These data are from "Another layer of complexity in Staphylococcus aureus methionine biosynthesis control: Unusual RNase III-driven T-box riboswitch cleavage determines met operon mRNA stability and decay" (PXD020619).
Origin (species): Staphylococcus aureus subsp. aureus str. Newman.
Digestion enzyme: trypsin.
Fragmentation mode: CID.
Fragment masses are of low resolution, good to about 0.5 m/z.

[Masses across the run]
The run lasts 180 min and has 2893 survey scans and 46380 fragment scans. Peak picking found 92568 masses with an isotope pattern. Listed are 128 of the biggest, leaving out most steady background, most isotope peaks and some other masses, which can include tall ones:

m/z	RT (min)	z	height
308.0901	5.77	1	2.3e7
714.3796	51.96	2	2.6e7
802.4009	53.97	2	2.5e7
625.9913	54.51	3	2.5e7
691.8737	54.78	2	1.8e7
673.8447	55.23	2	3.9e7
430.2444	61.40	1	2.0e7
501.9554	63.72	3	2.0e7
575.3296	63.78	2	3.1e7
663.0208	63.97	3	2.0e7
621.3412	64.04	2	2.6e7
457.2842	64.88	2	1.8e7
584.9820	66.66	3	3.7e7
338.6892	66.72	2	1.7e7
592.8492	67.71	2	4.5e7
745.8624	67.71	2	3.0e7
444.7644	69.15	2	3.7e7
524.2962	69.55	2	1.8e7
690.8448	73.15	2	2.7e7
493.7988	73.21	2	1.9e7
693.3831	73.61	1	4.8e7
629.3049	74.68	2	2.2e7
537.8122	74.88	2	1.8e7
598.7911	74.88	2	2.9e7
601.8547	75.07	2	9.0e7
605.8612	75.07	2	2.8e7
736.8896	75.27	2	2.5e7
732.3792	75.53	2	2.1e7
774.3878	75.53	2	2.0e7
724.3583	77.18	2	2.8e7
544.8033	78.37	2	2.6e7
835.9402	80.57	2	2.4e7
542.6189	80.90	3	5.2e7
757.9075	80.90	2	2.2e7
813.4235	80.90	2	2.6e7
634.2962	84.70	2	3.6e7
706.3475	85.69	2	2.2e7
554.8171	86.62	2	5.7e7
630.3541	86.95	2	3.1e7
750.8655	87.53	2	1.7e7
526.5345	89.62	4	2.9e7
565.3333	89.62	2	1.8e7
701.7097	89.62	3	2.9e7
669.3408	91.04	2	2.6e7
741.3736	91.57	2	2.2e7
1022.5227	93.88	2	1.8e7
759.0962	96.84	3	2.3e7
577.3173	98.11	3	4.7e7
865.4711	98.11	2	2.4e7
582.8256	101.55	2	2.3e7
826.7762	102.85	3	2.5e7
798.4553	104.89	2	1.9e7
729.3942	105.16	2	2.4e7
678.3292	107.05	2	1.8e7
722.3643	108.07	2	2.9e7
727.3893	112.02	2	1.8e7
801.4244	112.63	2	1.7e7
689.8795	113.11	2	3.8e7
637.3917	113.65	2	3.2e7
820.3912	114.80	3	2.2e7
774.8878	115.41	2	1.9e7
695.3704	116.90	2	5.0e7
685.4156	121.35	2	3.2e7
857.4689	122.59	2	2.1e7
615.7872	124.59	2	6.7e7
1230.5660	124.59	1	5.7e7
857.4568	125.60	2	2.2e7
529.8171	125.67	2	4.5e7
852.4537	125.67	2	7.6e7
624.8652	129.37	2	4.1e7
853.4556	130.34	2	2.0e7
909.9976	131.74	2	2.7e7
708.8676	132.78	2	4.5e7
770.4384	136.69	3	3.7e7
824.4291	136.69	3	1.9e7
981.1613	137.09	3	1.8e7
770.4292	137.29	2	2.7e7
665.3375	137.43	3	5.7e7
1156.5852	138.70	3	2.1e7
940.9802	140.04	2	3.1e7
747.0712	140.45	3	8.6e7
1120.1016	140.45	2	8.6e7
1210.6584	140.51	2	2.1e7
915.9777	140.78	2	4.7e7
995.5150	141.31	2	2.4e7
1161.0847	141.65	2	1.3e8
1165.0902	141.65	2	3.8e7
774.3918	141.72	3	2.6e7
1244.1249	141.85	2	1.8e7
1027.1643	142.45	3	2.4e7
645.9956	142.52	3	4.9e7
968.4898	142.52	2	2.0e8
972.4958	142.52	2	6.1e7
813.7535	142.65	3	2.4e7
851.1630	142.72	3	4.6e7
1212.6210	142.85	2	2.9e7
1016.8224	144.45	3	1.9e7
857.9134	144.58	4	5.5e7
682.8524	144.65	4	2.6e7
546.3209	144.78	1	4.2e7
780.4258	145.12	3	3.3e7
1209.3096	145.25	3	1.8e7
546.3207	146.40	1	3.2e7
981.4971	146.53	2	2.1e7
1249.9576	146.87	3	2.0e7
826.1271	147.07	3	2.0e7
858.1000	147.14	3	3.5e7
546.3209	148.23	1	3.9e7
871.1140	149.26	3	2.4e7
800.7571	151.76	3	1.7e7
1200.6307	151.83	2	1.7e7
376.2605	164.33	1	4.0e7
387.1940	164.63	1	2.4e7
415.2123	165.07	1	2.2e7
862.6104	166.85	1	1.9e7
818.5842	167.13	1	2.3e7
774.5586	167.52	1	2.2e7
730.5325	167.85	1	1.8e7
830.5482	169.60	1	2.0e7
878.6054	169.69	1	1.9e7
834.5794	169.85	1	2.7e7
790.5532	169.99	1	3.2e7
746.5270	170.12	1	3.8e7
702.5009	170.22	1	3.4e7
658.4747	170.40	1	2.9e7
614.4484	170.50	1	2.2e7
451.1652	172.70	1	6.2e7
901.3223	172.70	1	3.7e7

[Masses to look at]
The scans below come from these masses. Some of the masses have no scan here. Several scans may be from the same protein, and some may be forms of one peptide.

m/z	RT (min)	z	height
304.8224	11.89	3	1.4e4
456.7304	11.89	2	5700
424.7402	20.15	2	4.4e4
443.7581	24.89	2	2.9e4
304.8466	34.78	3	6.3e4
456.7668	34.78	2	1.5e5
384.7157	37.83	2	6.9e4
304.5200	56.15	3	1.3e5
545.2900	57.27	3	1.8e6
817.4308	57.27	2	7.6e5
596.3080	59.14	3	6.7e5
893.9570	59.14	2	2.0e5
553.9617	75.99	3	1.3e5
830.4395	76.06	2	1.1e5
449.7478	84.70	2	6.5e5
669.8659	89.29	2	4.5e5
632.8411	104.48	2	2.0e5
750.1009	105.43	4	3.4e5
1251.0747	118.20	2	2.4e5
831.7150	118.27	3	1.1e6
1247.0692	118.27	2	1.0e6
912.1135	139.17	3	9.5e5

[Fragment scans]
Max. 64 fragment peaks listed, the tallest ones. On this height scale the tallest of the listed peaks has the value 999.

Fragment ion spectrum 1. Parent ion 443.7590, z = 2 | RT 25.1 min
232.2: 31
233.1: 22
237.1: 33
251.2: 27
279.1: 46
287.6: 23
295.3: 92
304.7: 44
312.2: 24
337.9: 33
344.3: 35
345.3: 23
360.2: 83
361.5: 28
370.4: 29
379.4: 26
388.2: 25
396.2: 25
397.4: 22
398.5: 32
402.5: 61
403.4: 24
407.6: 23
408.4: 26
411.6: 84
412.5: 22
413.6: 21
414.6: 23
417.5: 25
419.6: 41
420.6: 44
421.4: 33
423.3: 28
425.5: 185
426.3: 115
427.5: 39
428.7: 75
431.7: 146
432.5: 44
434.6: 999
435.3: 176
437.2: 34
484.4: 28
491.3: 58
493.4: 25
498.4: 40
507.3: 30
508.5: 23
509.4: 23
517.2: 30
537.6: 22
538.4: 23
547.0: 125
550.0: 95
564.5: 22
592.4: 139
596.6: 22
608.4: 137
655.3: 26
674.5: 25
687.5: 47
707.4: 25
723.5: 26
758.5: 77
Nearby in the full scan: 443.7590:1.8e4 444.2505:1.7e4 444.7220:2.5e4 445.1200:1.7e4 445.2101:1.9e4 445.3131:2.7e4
Proposed sequence: KAGIDINR
Conf.: probable, 85%
Could also be: n/a
Ion assignments: 434.6: parent-H2O++ | 758.5: y7+ | 687.5: y6+ | 370.4: b4+

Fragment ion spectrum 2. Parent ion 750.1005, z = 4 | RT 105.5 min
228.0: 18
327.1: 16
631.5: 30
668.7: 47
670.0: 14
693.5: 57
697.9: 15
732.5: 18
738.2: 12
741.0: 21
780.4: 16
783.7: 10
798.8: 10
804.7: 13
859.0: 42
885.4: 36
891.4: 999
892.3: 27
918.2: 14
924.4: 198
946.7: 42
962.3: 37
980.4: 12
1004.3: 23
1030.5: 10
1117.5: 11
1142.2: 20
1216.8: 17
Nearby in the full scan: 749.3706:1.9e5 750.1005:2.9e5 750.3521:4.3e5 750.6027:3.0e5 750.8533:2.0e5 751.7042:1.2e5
Proposed sequence: INVPYQFEDGPGDHDYAYWDQAIKR
Conf.: probable, 90%
Could also be: n/a
Ion assignments: 891.4: y22+++ | 924.4: b16++ or y23+++ | 859.0: y21+++ | 946.7: y16++ | 962.3: y24+++ | 631.5: y16+++ | 1004.3: y17++ | 1142.2: y19++

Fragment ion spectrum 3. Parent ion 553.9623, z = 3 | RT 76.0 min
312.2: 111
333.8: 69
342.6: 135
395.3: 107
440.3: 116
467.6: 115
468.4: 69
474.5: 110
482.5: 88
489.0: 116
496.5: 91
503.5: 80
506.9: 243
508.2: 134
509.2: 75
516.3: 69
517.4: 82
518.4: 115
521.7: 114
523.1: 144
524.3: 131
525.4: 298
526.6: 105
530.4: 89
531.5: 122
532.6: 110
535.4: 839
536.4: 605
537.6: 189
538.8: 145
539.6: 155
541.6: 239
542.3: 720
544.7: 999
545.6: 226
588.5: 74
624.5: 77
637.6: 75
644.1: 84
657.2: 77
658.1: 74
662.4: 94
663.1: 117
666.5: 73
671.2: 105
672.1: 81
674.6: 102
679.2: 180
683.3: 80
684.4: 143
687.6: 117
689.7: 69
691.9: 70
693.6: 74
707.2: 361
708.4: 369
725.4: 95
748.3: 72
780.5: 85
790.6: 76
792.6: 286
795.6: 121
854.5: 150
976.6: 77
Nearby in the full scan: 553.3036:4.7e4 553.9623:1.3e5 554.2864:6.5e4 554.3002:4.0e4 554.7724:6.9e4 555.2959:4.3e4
Proposed sequence: [Delta:H(2)C(2)]-IHAIEEAGEPLTPTR
Conf.: favoured, 80%
Could also be: n/a
Ion assignments: 535.4: y10++ | 684.4: y6+ | 489.0: b9++ | 657.2: y12++ | 976.6: b9+ | 790.6: b7+ | 666.5: y6-H2O+

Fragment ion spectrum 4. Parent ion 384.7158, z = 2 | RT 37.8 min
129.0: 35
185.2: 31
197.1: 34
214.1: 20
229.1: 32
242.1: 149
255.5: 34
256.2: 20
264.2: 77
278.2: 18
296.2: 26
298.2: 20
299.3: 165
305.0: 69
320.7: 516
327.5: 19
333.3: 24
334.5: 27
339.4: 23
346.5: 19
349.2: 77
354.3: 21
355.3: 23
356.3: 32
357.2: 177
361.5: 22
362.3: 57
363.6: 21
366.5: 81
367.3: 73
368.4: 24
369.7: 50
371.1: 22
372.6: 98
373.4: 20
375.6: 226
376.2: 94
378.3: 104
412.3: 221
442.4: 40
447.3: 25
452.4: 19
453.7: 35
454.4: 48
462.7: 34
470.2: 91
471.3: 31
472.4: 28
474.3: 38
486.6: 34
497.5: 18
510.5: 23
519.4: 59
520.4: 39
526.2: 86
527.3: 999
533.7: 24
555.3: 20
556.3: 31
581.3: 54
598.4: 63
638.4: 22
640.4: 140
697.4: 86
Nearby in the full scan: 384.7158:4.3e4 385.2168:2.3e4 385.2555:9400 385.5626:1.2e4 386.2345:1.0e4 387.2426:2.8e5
Proposed sequence: AGIDINR[Label:13C(6)15N(4)]
Conf.: secure, 99%
Could also be: n/a
Ion assignments: 527.3: y4+ | 320.7: y5++ | 375.6: parent-H2O++ | 412.3: y3+ | 357.2: b4+ | 299.3: y2+ | 242.1: b3+ | 640.4: y5+ | 470.2: b5+ | 697.4: y6+ | 442.4: a5+ | 129.0: b2+ | 471.3: b5+ isotope | 556.3: a6+ | 185.2: y1+

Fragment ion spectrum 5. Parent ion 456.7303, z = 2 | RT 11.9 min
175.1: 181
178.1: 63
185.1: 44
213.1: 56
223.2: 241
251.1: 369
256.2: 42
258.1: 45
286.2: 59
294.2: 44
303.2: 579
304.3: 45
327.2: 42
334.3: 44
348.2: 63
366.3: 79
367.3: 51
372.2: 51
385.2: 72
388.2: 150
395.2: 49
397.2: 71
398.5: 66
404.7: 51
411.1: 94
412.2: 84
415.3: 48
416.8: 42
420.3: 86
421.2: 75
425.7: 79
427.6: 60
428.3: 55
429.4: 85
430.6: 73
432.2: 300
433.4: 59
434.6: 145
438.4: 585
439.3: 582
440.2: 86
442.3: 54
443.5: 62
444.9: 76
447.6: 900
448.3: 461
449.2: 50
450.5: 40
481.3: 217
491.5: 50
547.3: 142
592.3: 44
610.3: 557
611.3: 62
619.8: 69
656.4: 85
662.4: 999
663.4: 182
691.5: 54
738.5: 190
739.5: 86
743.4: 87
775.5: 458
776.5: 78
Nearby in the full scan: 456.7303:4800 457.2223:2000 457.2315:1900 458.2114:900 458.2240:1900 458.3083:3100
Proposed sequence: HLDDEKR
Conf.: secure, 99%
Could also be: n/a
Ion assignments: 662.4: y5+ | 447.6: parent-H2O++ | 303.2: y2+ | 610.3: b5+ | 775.5: y6+ | 251.1: b2+ | 432.2: y3+ | 223.2: a2+ | 481.3: b4+ | 738.5: b6+ | 663.4: y5+ isotope | 175.1: y1+ | 388.2: y6++ | 547.3: y4+ | 739.5: b6+ isotope | 366.3: b3+ | 776.5: y6+ isotope | 348.2: b3-H2O+ | 611.3: b5+ isotope | 415.3: y3-NH3+ | 592.3: b5-H2O+

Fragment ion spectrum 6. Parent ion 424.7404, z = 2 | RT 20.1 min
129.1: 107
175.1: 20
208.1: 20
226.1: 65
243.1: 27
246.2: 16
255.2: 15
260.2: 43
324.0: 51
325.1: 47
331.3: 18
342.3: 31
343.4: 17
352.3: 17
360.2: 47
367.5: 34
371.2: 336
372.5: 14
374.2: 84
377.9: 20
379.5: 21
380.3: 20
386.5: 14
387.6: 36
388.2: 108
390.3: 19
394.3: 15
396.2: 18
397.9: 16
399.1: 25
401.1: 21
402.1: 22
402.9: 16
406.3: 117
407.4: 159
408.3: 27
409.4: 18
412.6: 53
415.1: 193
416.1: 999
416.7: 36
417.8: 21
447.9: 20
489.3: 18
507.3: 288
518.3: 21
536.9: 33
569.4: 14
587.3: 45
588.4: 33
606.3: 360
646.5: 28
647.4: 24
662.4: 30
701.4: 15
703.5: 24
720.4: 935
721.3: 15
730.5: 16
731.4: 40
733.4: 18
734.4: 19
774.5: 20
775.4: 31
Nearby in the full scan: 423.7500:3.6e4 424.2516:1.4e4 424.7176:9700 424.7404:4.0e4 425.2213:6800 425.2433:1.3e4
Proposed sequence: KNVFNAR
Conf.: secure, 99%
Could also be: n/a
Ion assignments: 416.1: parent-H2O++ | 720.4: y6+ | 606.3: y5+ | 507.3: y4+ | 226.1: b2-NH3+ | 360.2: y3+ | 243.1: b2+ | 703.5: y6-NH3+ | 175.1: y1+ | 721.3: y6+ isotope

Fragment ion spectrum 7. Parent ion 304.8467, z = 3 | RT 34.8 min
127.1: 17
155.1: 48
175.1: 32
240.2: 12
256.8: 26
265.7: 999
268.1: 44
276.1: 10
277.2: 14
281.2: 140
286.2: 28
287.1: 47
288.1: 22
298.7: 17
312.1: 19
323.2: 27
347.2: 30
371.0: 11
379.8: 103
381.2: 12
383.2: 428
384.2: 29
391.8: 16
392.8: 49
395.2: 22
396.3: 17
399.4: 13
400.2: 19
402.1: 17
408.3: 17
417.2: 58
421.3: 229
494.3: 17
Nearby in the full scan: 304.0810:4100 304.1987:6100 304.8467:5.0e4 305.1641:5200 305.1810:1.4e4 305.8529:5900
Proposed sequence: [Delta:H(2)C(2)]-AGIDINRK
Conf.: probable, 90%
Could also be: n/a
Ion assignments: 265.7: y4++ | 383.2: b4+ | 379.8: y6++ | 417.2: y3+ | 155.1: b2+ | 268.1: b3+ | 384.2: b4+ isotope | 286.2: y2-NH3+ | 323.2: y5++

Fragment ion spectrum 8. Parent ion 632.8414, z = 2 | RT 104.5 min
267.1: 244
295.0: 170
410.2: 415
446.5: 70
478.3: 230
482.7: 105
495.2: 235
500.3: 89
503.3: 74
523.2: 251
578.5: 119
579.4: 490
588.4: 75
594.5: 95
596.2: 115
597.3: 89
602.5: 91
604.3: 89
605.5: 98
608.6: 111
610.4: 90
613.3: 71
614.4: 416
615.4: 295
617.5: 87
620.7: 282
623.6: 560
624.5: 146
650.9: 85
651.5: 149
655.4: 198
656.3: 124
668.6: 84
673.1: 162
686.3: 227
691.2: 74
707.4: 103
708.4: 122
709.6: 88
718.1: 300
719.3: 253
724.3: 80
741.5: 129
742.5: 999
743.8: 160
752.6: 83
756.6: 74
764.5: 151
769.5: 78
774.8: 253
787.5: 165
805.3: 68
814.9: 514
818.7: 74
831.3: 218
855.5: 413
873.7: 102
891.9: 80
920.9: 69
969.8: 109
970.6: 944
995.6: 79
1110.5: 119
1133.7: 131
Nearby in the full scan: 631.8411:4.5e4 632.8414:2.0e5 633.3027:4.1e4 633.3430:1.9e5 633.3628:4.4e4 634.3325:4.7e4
Proposed sequence: MYDLYTPLIK[Label:13C(6)15N(2)]
Conf.: uncertain, 50%
Could also be: MYDIYTPLIK[Label:13C(6)15N(2)] [uncertain, 50%]
Ion assignments (best match): 742.5: y6+ | 970.6: y8+ | 623.6: parent-H2O++ | 579.4: y5+ | 410.2: b3+ | 855.5: y7+ | 523.2: b4+ | 267.1: a2+ | 495.2: a4+ | 478.3: y4+ | 686.3: b5+ | 295.0: b2+ | 787.5: b6+ | 1133.7: y9+ | 1110.5: b9+ | 769.5: b6-H2O+

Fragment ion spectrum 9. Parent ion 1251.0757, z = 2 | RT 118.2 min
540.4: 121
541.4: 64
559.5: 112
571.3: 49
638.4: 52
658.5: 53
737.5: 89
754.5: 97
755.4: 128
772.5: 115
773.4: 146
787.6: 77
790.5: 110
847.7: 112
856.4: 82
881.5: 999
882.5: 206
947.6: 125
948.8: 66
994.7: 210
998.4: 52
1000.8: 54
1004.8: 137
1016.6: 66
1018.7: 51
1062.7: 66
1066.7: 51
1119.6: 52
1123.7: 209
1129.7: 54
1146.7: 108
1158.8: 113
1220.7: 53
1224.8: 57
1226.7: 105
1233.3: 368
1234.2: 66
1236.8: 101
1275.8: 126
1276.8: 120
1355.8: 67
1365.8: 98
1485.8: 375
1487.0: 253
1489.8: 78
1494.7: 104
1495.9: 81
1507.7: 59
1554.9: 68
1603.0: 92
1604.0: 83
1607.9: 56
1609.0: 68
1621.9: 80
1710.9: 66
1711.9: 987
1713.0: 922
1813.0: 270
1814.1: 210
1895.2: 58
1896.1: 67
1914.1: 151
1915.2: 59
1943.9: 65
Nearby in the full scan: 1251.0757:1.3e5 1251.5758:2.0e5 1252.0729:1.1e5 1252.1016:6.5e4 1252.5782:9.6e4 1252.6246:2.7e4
Proposed sequence: NAGVDMTTPEPIEQAC[Carbamidomethyl]EVFEQK[Label:13C(6)15N(2)]
Conf.: secure, 99%
Could also be: n/a
Ion assignments: 1711.9: y14+ | 1713.0: y14+ isotope | 1485.8: y12+ | 1813.0: y15+ | 1487.0: y12+ isotope | 1814.1: y15+ isotope | 1914.1: y16+ | 773.4: b8-NH3+ | 1275.8: y10+ | 947.6: y7+ | 1276.8: y10+ isotope | 772.5: b8-H2O+ | 1158.8: y20++ | 847.7: y14-H2O++ | 559.5: y4+ | 790.5: b8+ | 1146.7: y9+ | 1226.7: b12+ | 856.4: y14++ | 787.6: y6+ | 1554.9: b15+ | 1355.8: b13+ | 948.8: y7+ isotope | 1016.6: b10+ | 1915.2: y16+ isotope | 1129.7: y9-NH3+ | 658.5: y5+ | 998.4: b10-H2O+ | 1018.7: y8+ | 571.3: b6-NH3+

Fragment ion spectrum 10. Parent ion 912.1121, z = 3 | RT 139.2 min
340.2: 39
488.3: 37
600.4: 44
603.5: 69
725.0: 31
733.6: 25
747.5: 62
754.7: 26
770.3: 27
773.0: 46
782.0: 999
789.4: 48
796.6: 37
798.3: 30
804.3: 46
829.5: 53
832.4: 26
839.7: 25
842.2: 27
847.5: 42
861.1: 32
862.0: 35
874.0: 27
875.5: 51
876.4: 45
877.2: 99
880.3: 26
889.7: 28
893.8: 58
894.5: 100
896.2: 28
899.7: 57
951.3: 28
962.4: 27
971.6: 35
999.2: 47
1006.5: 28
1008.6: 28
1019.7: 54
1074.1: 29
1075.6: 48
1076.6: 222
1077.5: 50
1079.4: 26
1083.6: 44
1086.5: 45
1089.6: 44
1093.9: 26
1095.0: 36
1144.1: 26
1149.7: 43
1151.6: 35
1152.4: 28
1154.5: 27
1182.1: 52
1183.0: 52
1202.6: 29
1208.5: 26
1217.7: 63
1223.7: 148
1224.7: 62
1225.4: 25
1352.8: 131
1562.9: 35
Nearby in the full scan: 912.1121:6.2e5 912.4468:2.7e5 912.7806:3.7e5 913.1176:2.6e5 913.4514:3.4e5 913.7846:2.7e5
Proposed sequence: no confident match

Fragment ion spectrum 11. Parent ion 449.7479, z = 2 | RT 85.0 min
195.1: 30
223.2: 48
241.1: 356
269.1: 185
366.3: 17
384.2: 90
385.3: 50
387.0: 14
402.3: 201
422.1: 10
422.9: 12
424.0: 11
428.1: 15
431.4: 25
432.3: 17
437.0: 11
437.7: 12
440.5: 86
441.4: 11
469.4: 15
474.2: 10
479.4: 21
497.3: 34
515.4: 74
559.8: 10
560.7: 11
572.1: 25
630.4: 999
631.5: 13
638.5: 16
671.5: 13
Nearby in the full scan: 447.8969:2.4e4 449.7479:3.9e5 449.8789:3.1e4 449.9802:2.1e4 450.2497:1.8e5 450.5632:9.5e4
Proposed sequence: no reliable match

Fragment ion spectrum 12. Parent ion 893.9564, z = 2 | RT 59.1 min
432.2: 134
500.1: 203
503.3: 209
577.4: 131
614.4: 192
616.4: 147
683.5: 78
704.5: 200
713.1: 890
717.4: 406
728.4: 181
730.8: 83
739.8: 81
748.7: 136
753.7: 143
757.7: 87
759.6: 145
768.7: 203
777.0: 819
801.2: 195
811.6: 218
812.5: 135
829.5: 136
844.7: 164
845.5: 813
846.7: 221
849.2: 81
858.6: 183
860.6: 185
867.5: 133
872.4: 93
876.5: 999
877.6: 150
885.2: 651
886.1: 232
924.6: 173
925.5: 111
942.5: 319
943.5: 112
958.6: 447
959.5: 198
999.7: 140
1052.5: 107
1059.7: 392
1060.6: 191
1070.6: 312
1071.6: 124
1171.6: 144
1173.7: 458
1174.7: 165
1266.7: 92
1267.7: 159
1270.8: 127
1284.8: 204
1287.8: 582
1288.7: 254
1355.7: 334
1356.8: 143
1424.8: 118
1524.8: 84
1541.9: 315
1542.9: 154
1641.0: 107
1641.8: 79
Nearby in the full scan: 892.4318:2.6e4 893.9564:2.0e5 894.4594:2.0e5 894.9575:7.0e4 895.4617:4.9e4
Proposed sequence: AYGAHNNTLGATLAGEVK
Conf.: secure, 99%
Could also be: n/a
Ion assignments: 713.1: y14++ | 777.0: y16++ | 845.5: y9+ | 885.2: parent-H2O++ | 1287.8: y13+ | 1173.7: y12+ | 958.6: y10+ | 717.4: y7+ | 1059.7: y11+ | 1355.7: b14+ | 942.5: b9+ | 1541.9: b16+ | 1070.6: b11+ | 1288.7: y13+ isotope | 846.7: y9+ isotope | 503.3: y5+ | 1284.8: b13+ | 959.5: y10+ isotope | 614.4: b6+ | 1060.6: y11+ isotope | 858.6: y17++ | 728.4: b7+ | 924.6: b9-H2O+ | 1174.7: y12+ isotope | 1267.7: b13-NH3+ | 1542.9: b16+ isotope | 616.4: y6+ | 1171.6: b12+ | 1356.8: b14+ isotope | 829.5: b8+ | 432.2: y4+ | 1071.6: b11+ isotope | 1424.8: y14+ | 943.5: b9+ isotope | 925.5: b9-H2O+ isotope | 1641.0: b17+ | 1052.5: b11-H2O+ | 1266.7: b13-H2O+ | 1524.8: b16-NH3+ | 1641.8: b17+ isotope

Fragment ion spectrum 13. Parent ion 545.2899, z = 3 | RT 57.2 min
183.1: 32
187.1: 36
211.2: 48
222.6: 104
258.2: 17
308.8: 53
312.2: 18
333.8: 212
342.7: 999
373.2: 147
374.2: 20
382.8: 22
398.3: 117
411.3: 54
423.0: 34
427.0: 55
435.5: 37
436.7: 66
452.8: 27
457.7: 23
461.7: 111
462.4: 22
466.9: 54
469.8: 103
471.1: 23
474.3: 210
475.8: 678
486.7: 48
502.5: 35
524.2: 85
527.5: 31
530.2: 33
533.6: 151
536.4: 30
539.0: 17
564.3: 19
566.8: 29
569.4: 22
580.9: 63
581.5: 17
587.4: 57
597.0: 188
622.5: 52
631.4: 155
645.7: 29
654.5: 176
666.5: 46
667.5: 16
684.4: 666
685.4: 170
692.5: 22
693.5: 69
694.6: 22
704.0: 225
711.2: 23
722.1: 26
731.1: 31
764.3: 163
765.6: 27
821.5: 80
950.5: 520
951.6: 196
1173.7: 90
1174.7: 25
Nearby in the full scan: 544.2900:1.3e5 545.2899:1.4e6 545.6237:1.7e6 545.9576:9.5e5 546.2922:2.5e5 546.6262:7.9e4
Proposed sequence: IHAIEEAGEPLTPTR
Conf.: secure, 99%
Could also be: n/a
Ion assignments: 342.7: y6++ | 475.8: b9++ | 684.4: y6+ | 950.5: b9+ | 474.3: y4+ | 951.6: b9+ isotope | 685.4: y6+ isotope | 764.3: b7+ | 631.4: b12++ | 373.2: y3+ | 398.3: y7-H2O++ | 524.2: b10++ | 821.5: b8+ | 693.5: b6+ | 580.9: b11++ | 587.4: y5+ | 411.3: b8++ | 466.9: b9-H2O++ | 622.5: b12-H2O++ | 666.5: y6-H2O+ | 187.1: y3++ | 462.4: y9-H2O++ | 569.4: y5-H2O+ | 692.5: y13++ | 694.6: b6+ isotope | 382.8: b7++ | 374.2: y3+ isotope | 564.3: b5+ | 667.5: y6-H2O+ isotope

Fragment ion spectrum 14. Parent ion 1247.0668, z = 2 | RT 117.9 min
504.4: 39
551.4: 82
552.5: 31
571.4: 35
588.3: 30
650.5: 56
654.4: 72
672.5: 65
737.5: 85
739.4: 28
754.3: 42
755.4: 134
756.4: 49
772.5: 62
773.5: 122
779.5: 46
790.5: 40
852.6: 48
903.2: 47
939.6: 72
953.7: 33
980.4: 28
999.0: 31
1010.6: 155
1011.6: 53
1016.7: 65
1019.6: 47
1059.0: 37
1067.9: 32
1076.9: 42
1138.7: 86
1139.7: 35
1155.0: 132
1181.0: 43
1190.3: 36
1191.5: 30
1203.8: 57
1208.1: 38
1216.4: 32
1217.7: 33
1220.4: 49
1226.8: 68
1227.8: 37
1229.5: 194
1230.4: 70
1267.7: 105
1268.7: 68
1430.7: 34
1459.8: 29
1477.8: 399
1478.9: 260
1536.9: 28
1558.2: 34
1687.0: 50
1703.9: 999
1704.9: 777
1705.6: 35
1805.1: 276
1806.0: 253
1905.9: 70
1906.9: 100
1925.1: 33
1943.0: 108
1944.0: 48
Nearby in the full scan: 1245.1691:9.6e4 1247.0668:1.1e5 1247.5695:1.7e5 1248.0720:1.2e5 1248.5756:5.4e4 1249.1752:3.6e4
Against scan 9, the neutral mass is about 8.02 Da lighter. The peaks in common include scan 9's b8+, b10+ and b12+. Shifted by that mass: that scan's y4+ to 551.4, y5+ to 650.5, y6+ to 779.5, y7+ to 939.6, y8+ to 1010.6.
Proposed sequence: NAGVDMTTPEPIEQAC[Carbamidomethyl]EVFEQK
Conf.: secure, 99%
Could also be: n/a
Ion assignments: 1703.9: y14+ | 1704.9: y14+ isotope | 1477.8: y12+ | 1805.1: y15+ | 1478.9: y12+ isotope | 1806.0: y15+ isotope | 1010.6: y8+ | 773.5: b8-NH3+ | 1943.0: b18+ | 1267.7: y10+ | 1906.9: y16+ isotope | 1138.7: y9+ | 551.4: y4+ | 939.6: y7+ | 1905.9: y16+ | 1226.8: b12+ | 1268.7: y10+ isotope | 672.5: b7-NH3+ | 1016.7: b10+ | 772.5: b8-H2O+ | 650.5: y5+ | 1011.6: y8+ isotope | 1944.0: b18+ isotope | 852.6: y14++ | 903.2: y15++ | 779.5: y6+ | 790.5: b8+ | 1227.8: b12+ isotope | 1190.3: y21++ | 1139.7: y9+ isotope | 571.4: b6-NH3+ | 1925.1: b18-H2O+ | 953.7: y16++ | 552.5: y4+ isotope | 588.3: b6+ | 1459.8: y12-H2O+ | 1536.9: b15-H2O+ | 739.4: y12++

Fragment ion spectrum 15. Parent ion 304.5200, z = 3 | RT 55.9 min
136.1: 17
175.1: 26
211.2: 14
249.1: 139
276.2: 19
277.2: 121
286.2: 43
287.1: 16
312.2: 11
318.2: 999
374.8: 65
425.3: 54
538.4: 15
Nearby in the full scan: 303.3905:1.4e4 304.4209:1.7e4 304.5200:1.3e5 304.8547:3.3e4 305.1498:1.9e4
Proposed sequence: YLPLLHR
Conf.: secure, 99%
Could also be: n/a
Ion assignments: 318.2: y5++ | 249.1: a2+ | 277.2: b2+ | 374.8: y6++ | 425.3: y3+ | 175.1: y1+ | 538.4: y4+ | 312.2: y2+

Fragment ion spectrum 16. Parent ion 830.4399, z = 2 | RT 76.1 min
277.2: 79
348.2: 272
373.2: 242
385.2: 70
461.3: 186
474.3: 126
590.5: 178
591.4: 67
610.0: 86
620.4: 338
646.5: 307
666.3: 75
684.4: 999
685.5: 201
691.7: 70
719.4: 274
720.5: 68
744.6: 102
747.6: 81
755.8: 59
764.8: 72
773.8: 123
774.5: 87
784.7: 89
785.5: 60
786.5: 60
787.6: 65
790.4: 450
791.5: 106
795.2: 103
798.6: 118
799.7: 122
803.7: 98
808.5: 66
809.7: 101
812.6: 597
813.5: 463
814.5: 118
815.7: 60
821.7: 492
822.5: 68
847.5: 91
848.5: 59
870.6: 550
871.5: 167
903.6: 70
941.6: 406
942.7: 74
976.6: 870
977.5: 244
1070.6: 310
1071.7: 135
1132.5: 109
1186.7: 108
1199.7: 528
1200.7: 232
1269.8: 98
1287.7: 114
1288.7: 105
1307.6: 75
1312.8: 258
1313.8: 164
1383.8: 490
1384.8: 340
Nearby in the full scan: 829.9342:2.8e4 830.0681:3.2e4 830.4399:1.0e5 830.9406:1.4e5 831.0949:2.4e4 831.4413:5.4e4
Relative to scan 13, the neutral mass is about 26.02 Da heavier. The peaks in common include that scan's y3+, y4+ and y6+. Moved by the same mass: that scan's b5+ to 590.5, b6+ to 719.4, b7+ to 790.4, b8+ to 847.5, b9+ to 976.6.
Proposed sequence: [Delta:H(2)C(2)]-IHAIEEAGEPLTPTR
Conf.: favoured, 70%
Could also be: n/a
Ion assignments: 684.4: y6+ | 976.6: b9+ | 870.6: y8+ | 1199.7: y11+ | 821.7: parent-H2O++ | 1383.8: y13+ | 813.5: y7+ | 790.4: b7+ | 941.6: y9+ | 1070.6: y10+ | 719.4: b6+ | 348.2: b3+ | 1312.8: y12+ | 977.5: b9+ isotope | 373.2: y3+ | 1200.7: y11+ isotope | 685.5: y6+ isotope | 461.3: b4+ | 590.5: b5+ | 871.5: y8+ isotope | 1313.8: y12+ isotope | 1071.7: y10+ isotope | 474.3: y4+ | 814.5: y7+ isotope | 1287.7: b12+ | 1186.7: b11+ | 791.5: b7+ isotope | 1288.7: b12+ isotope | 1269.8: b12-H2O+ | 847.5: b8+ | 277.2: b2+ | 942.7: y9+ isotope | 720.5: b6+ isotope | 848.5: b8+ isotope

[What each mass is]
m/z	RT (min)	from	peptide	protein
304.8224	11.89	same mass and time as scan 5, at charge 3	HLDDEKR	Oligopeptidase F (A0A0H3KBV6)
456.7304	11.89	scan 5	HLDDEKR	Oligopeptidase F (A0A0H3KBV6)
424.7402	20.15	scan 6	KNVFNAR	Oligopeptidase F (A0A0H3KBV6)
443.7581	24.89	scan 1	KAGIDINR	rplT
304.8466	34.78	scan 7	[Delta:H(2)C(2)]-AGIDINRK	rplT
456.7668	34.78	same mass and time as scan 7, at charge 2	[Delta:H(2)C(2)]-AGIDINRK	rplT
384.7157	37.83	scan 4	AGIDINR[Label:13C(6)15N(4)]	rplT
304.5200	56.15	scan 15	YLPLLHR	Oligopeptidase F (A0A0H3KBV6)
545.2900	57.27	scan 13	IHAIEEAGEPLTPTR	Oligopeptidase F (A0A0H3KBV6)
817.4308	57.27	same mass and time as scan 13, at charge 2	IHAIEEAGEPLTPTR	Oligopeptidase F (A0A0H3KBV6)
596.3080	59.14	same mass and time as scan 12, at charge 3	AYGAHNNTLGATLAGEVK	Oligopeptidase F (A0A0H3KBV6)
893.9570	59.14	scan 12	AYGAHNNTLGATLAGEVK	Oligopeptidase F (A0A0H3KBV6)
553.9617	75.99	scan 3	[Delta:H(2)C(2)]-IHAIEEAGEPLTPTR (uncertain)	Oligopeptidase F (A0A0H3KBV6), if the peptide is right
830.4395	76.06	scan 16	[Delta:H(2)C(2)]-IHAIEEAGEPLTPTR (uncertain)	Oligopeptidase F (A0A0H3KBV6), if the peptide is right
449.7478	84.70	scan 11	unknown	-
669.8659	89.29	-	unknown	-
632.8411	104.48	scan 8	MYDLYTPLIK[Label:13C(6)15N(2)] (I or L uncertain)	Oligopeptidase F (A0A0H3KBV6)
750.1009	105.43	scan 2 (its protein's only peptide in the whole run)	INVPYQFEDGPGDHDYAYWDQAIKR	estA (rests on one peptide)
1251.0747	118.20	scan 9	NAGVDMTTPEPIEQAC[Carbamidomethyl]EVFEQK[Label:13C(6)15N(2)]	Oligopeptidase F (A0A0H3KBV6)
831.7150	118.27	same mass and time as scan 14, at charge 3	NAGVDMTTPEPIEQAC[Carbamidomethyl]EVFEQK	Oligopeptidase F (A0A0H3KBV6)
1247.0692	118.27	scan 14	NAGVDMTTPEPIEQAC[Carbamidomethyl]EVFEQK	Oligopeptidase F (A0A0H3KBV6)
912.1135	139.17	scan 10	unknown	-

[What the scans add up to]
- Scans 1, 4 and 7: 3 peptides of Large ribosomal subunit protein bL20 (rplT, A6QHL2). These scans cover residues 85-93 of its 118 residues.
- Scans 5, 6, 8, 9, 12, 13, 14 and 15: 7 peptides of Oligopeptidase F (NWMN_0870, A0A0H3KBV6). These scans cover residues 226-250, 282-288, 304-313, 437-443, 471-485 and 571-592 of its 602 residues. Scans 3 and 16 may belong here too.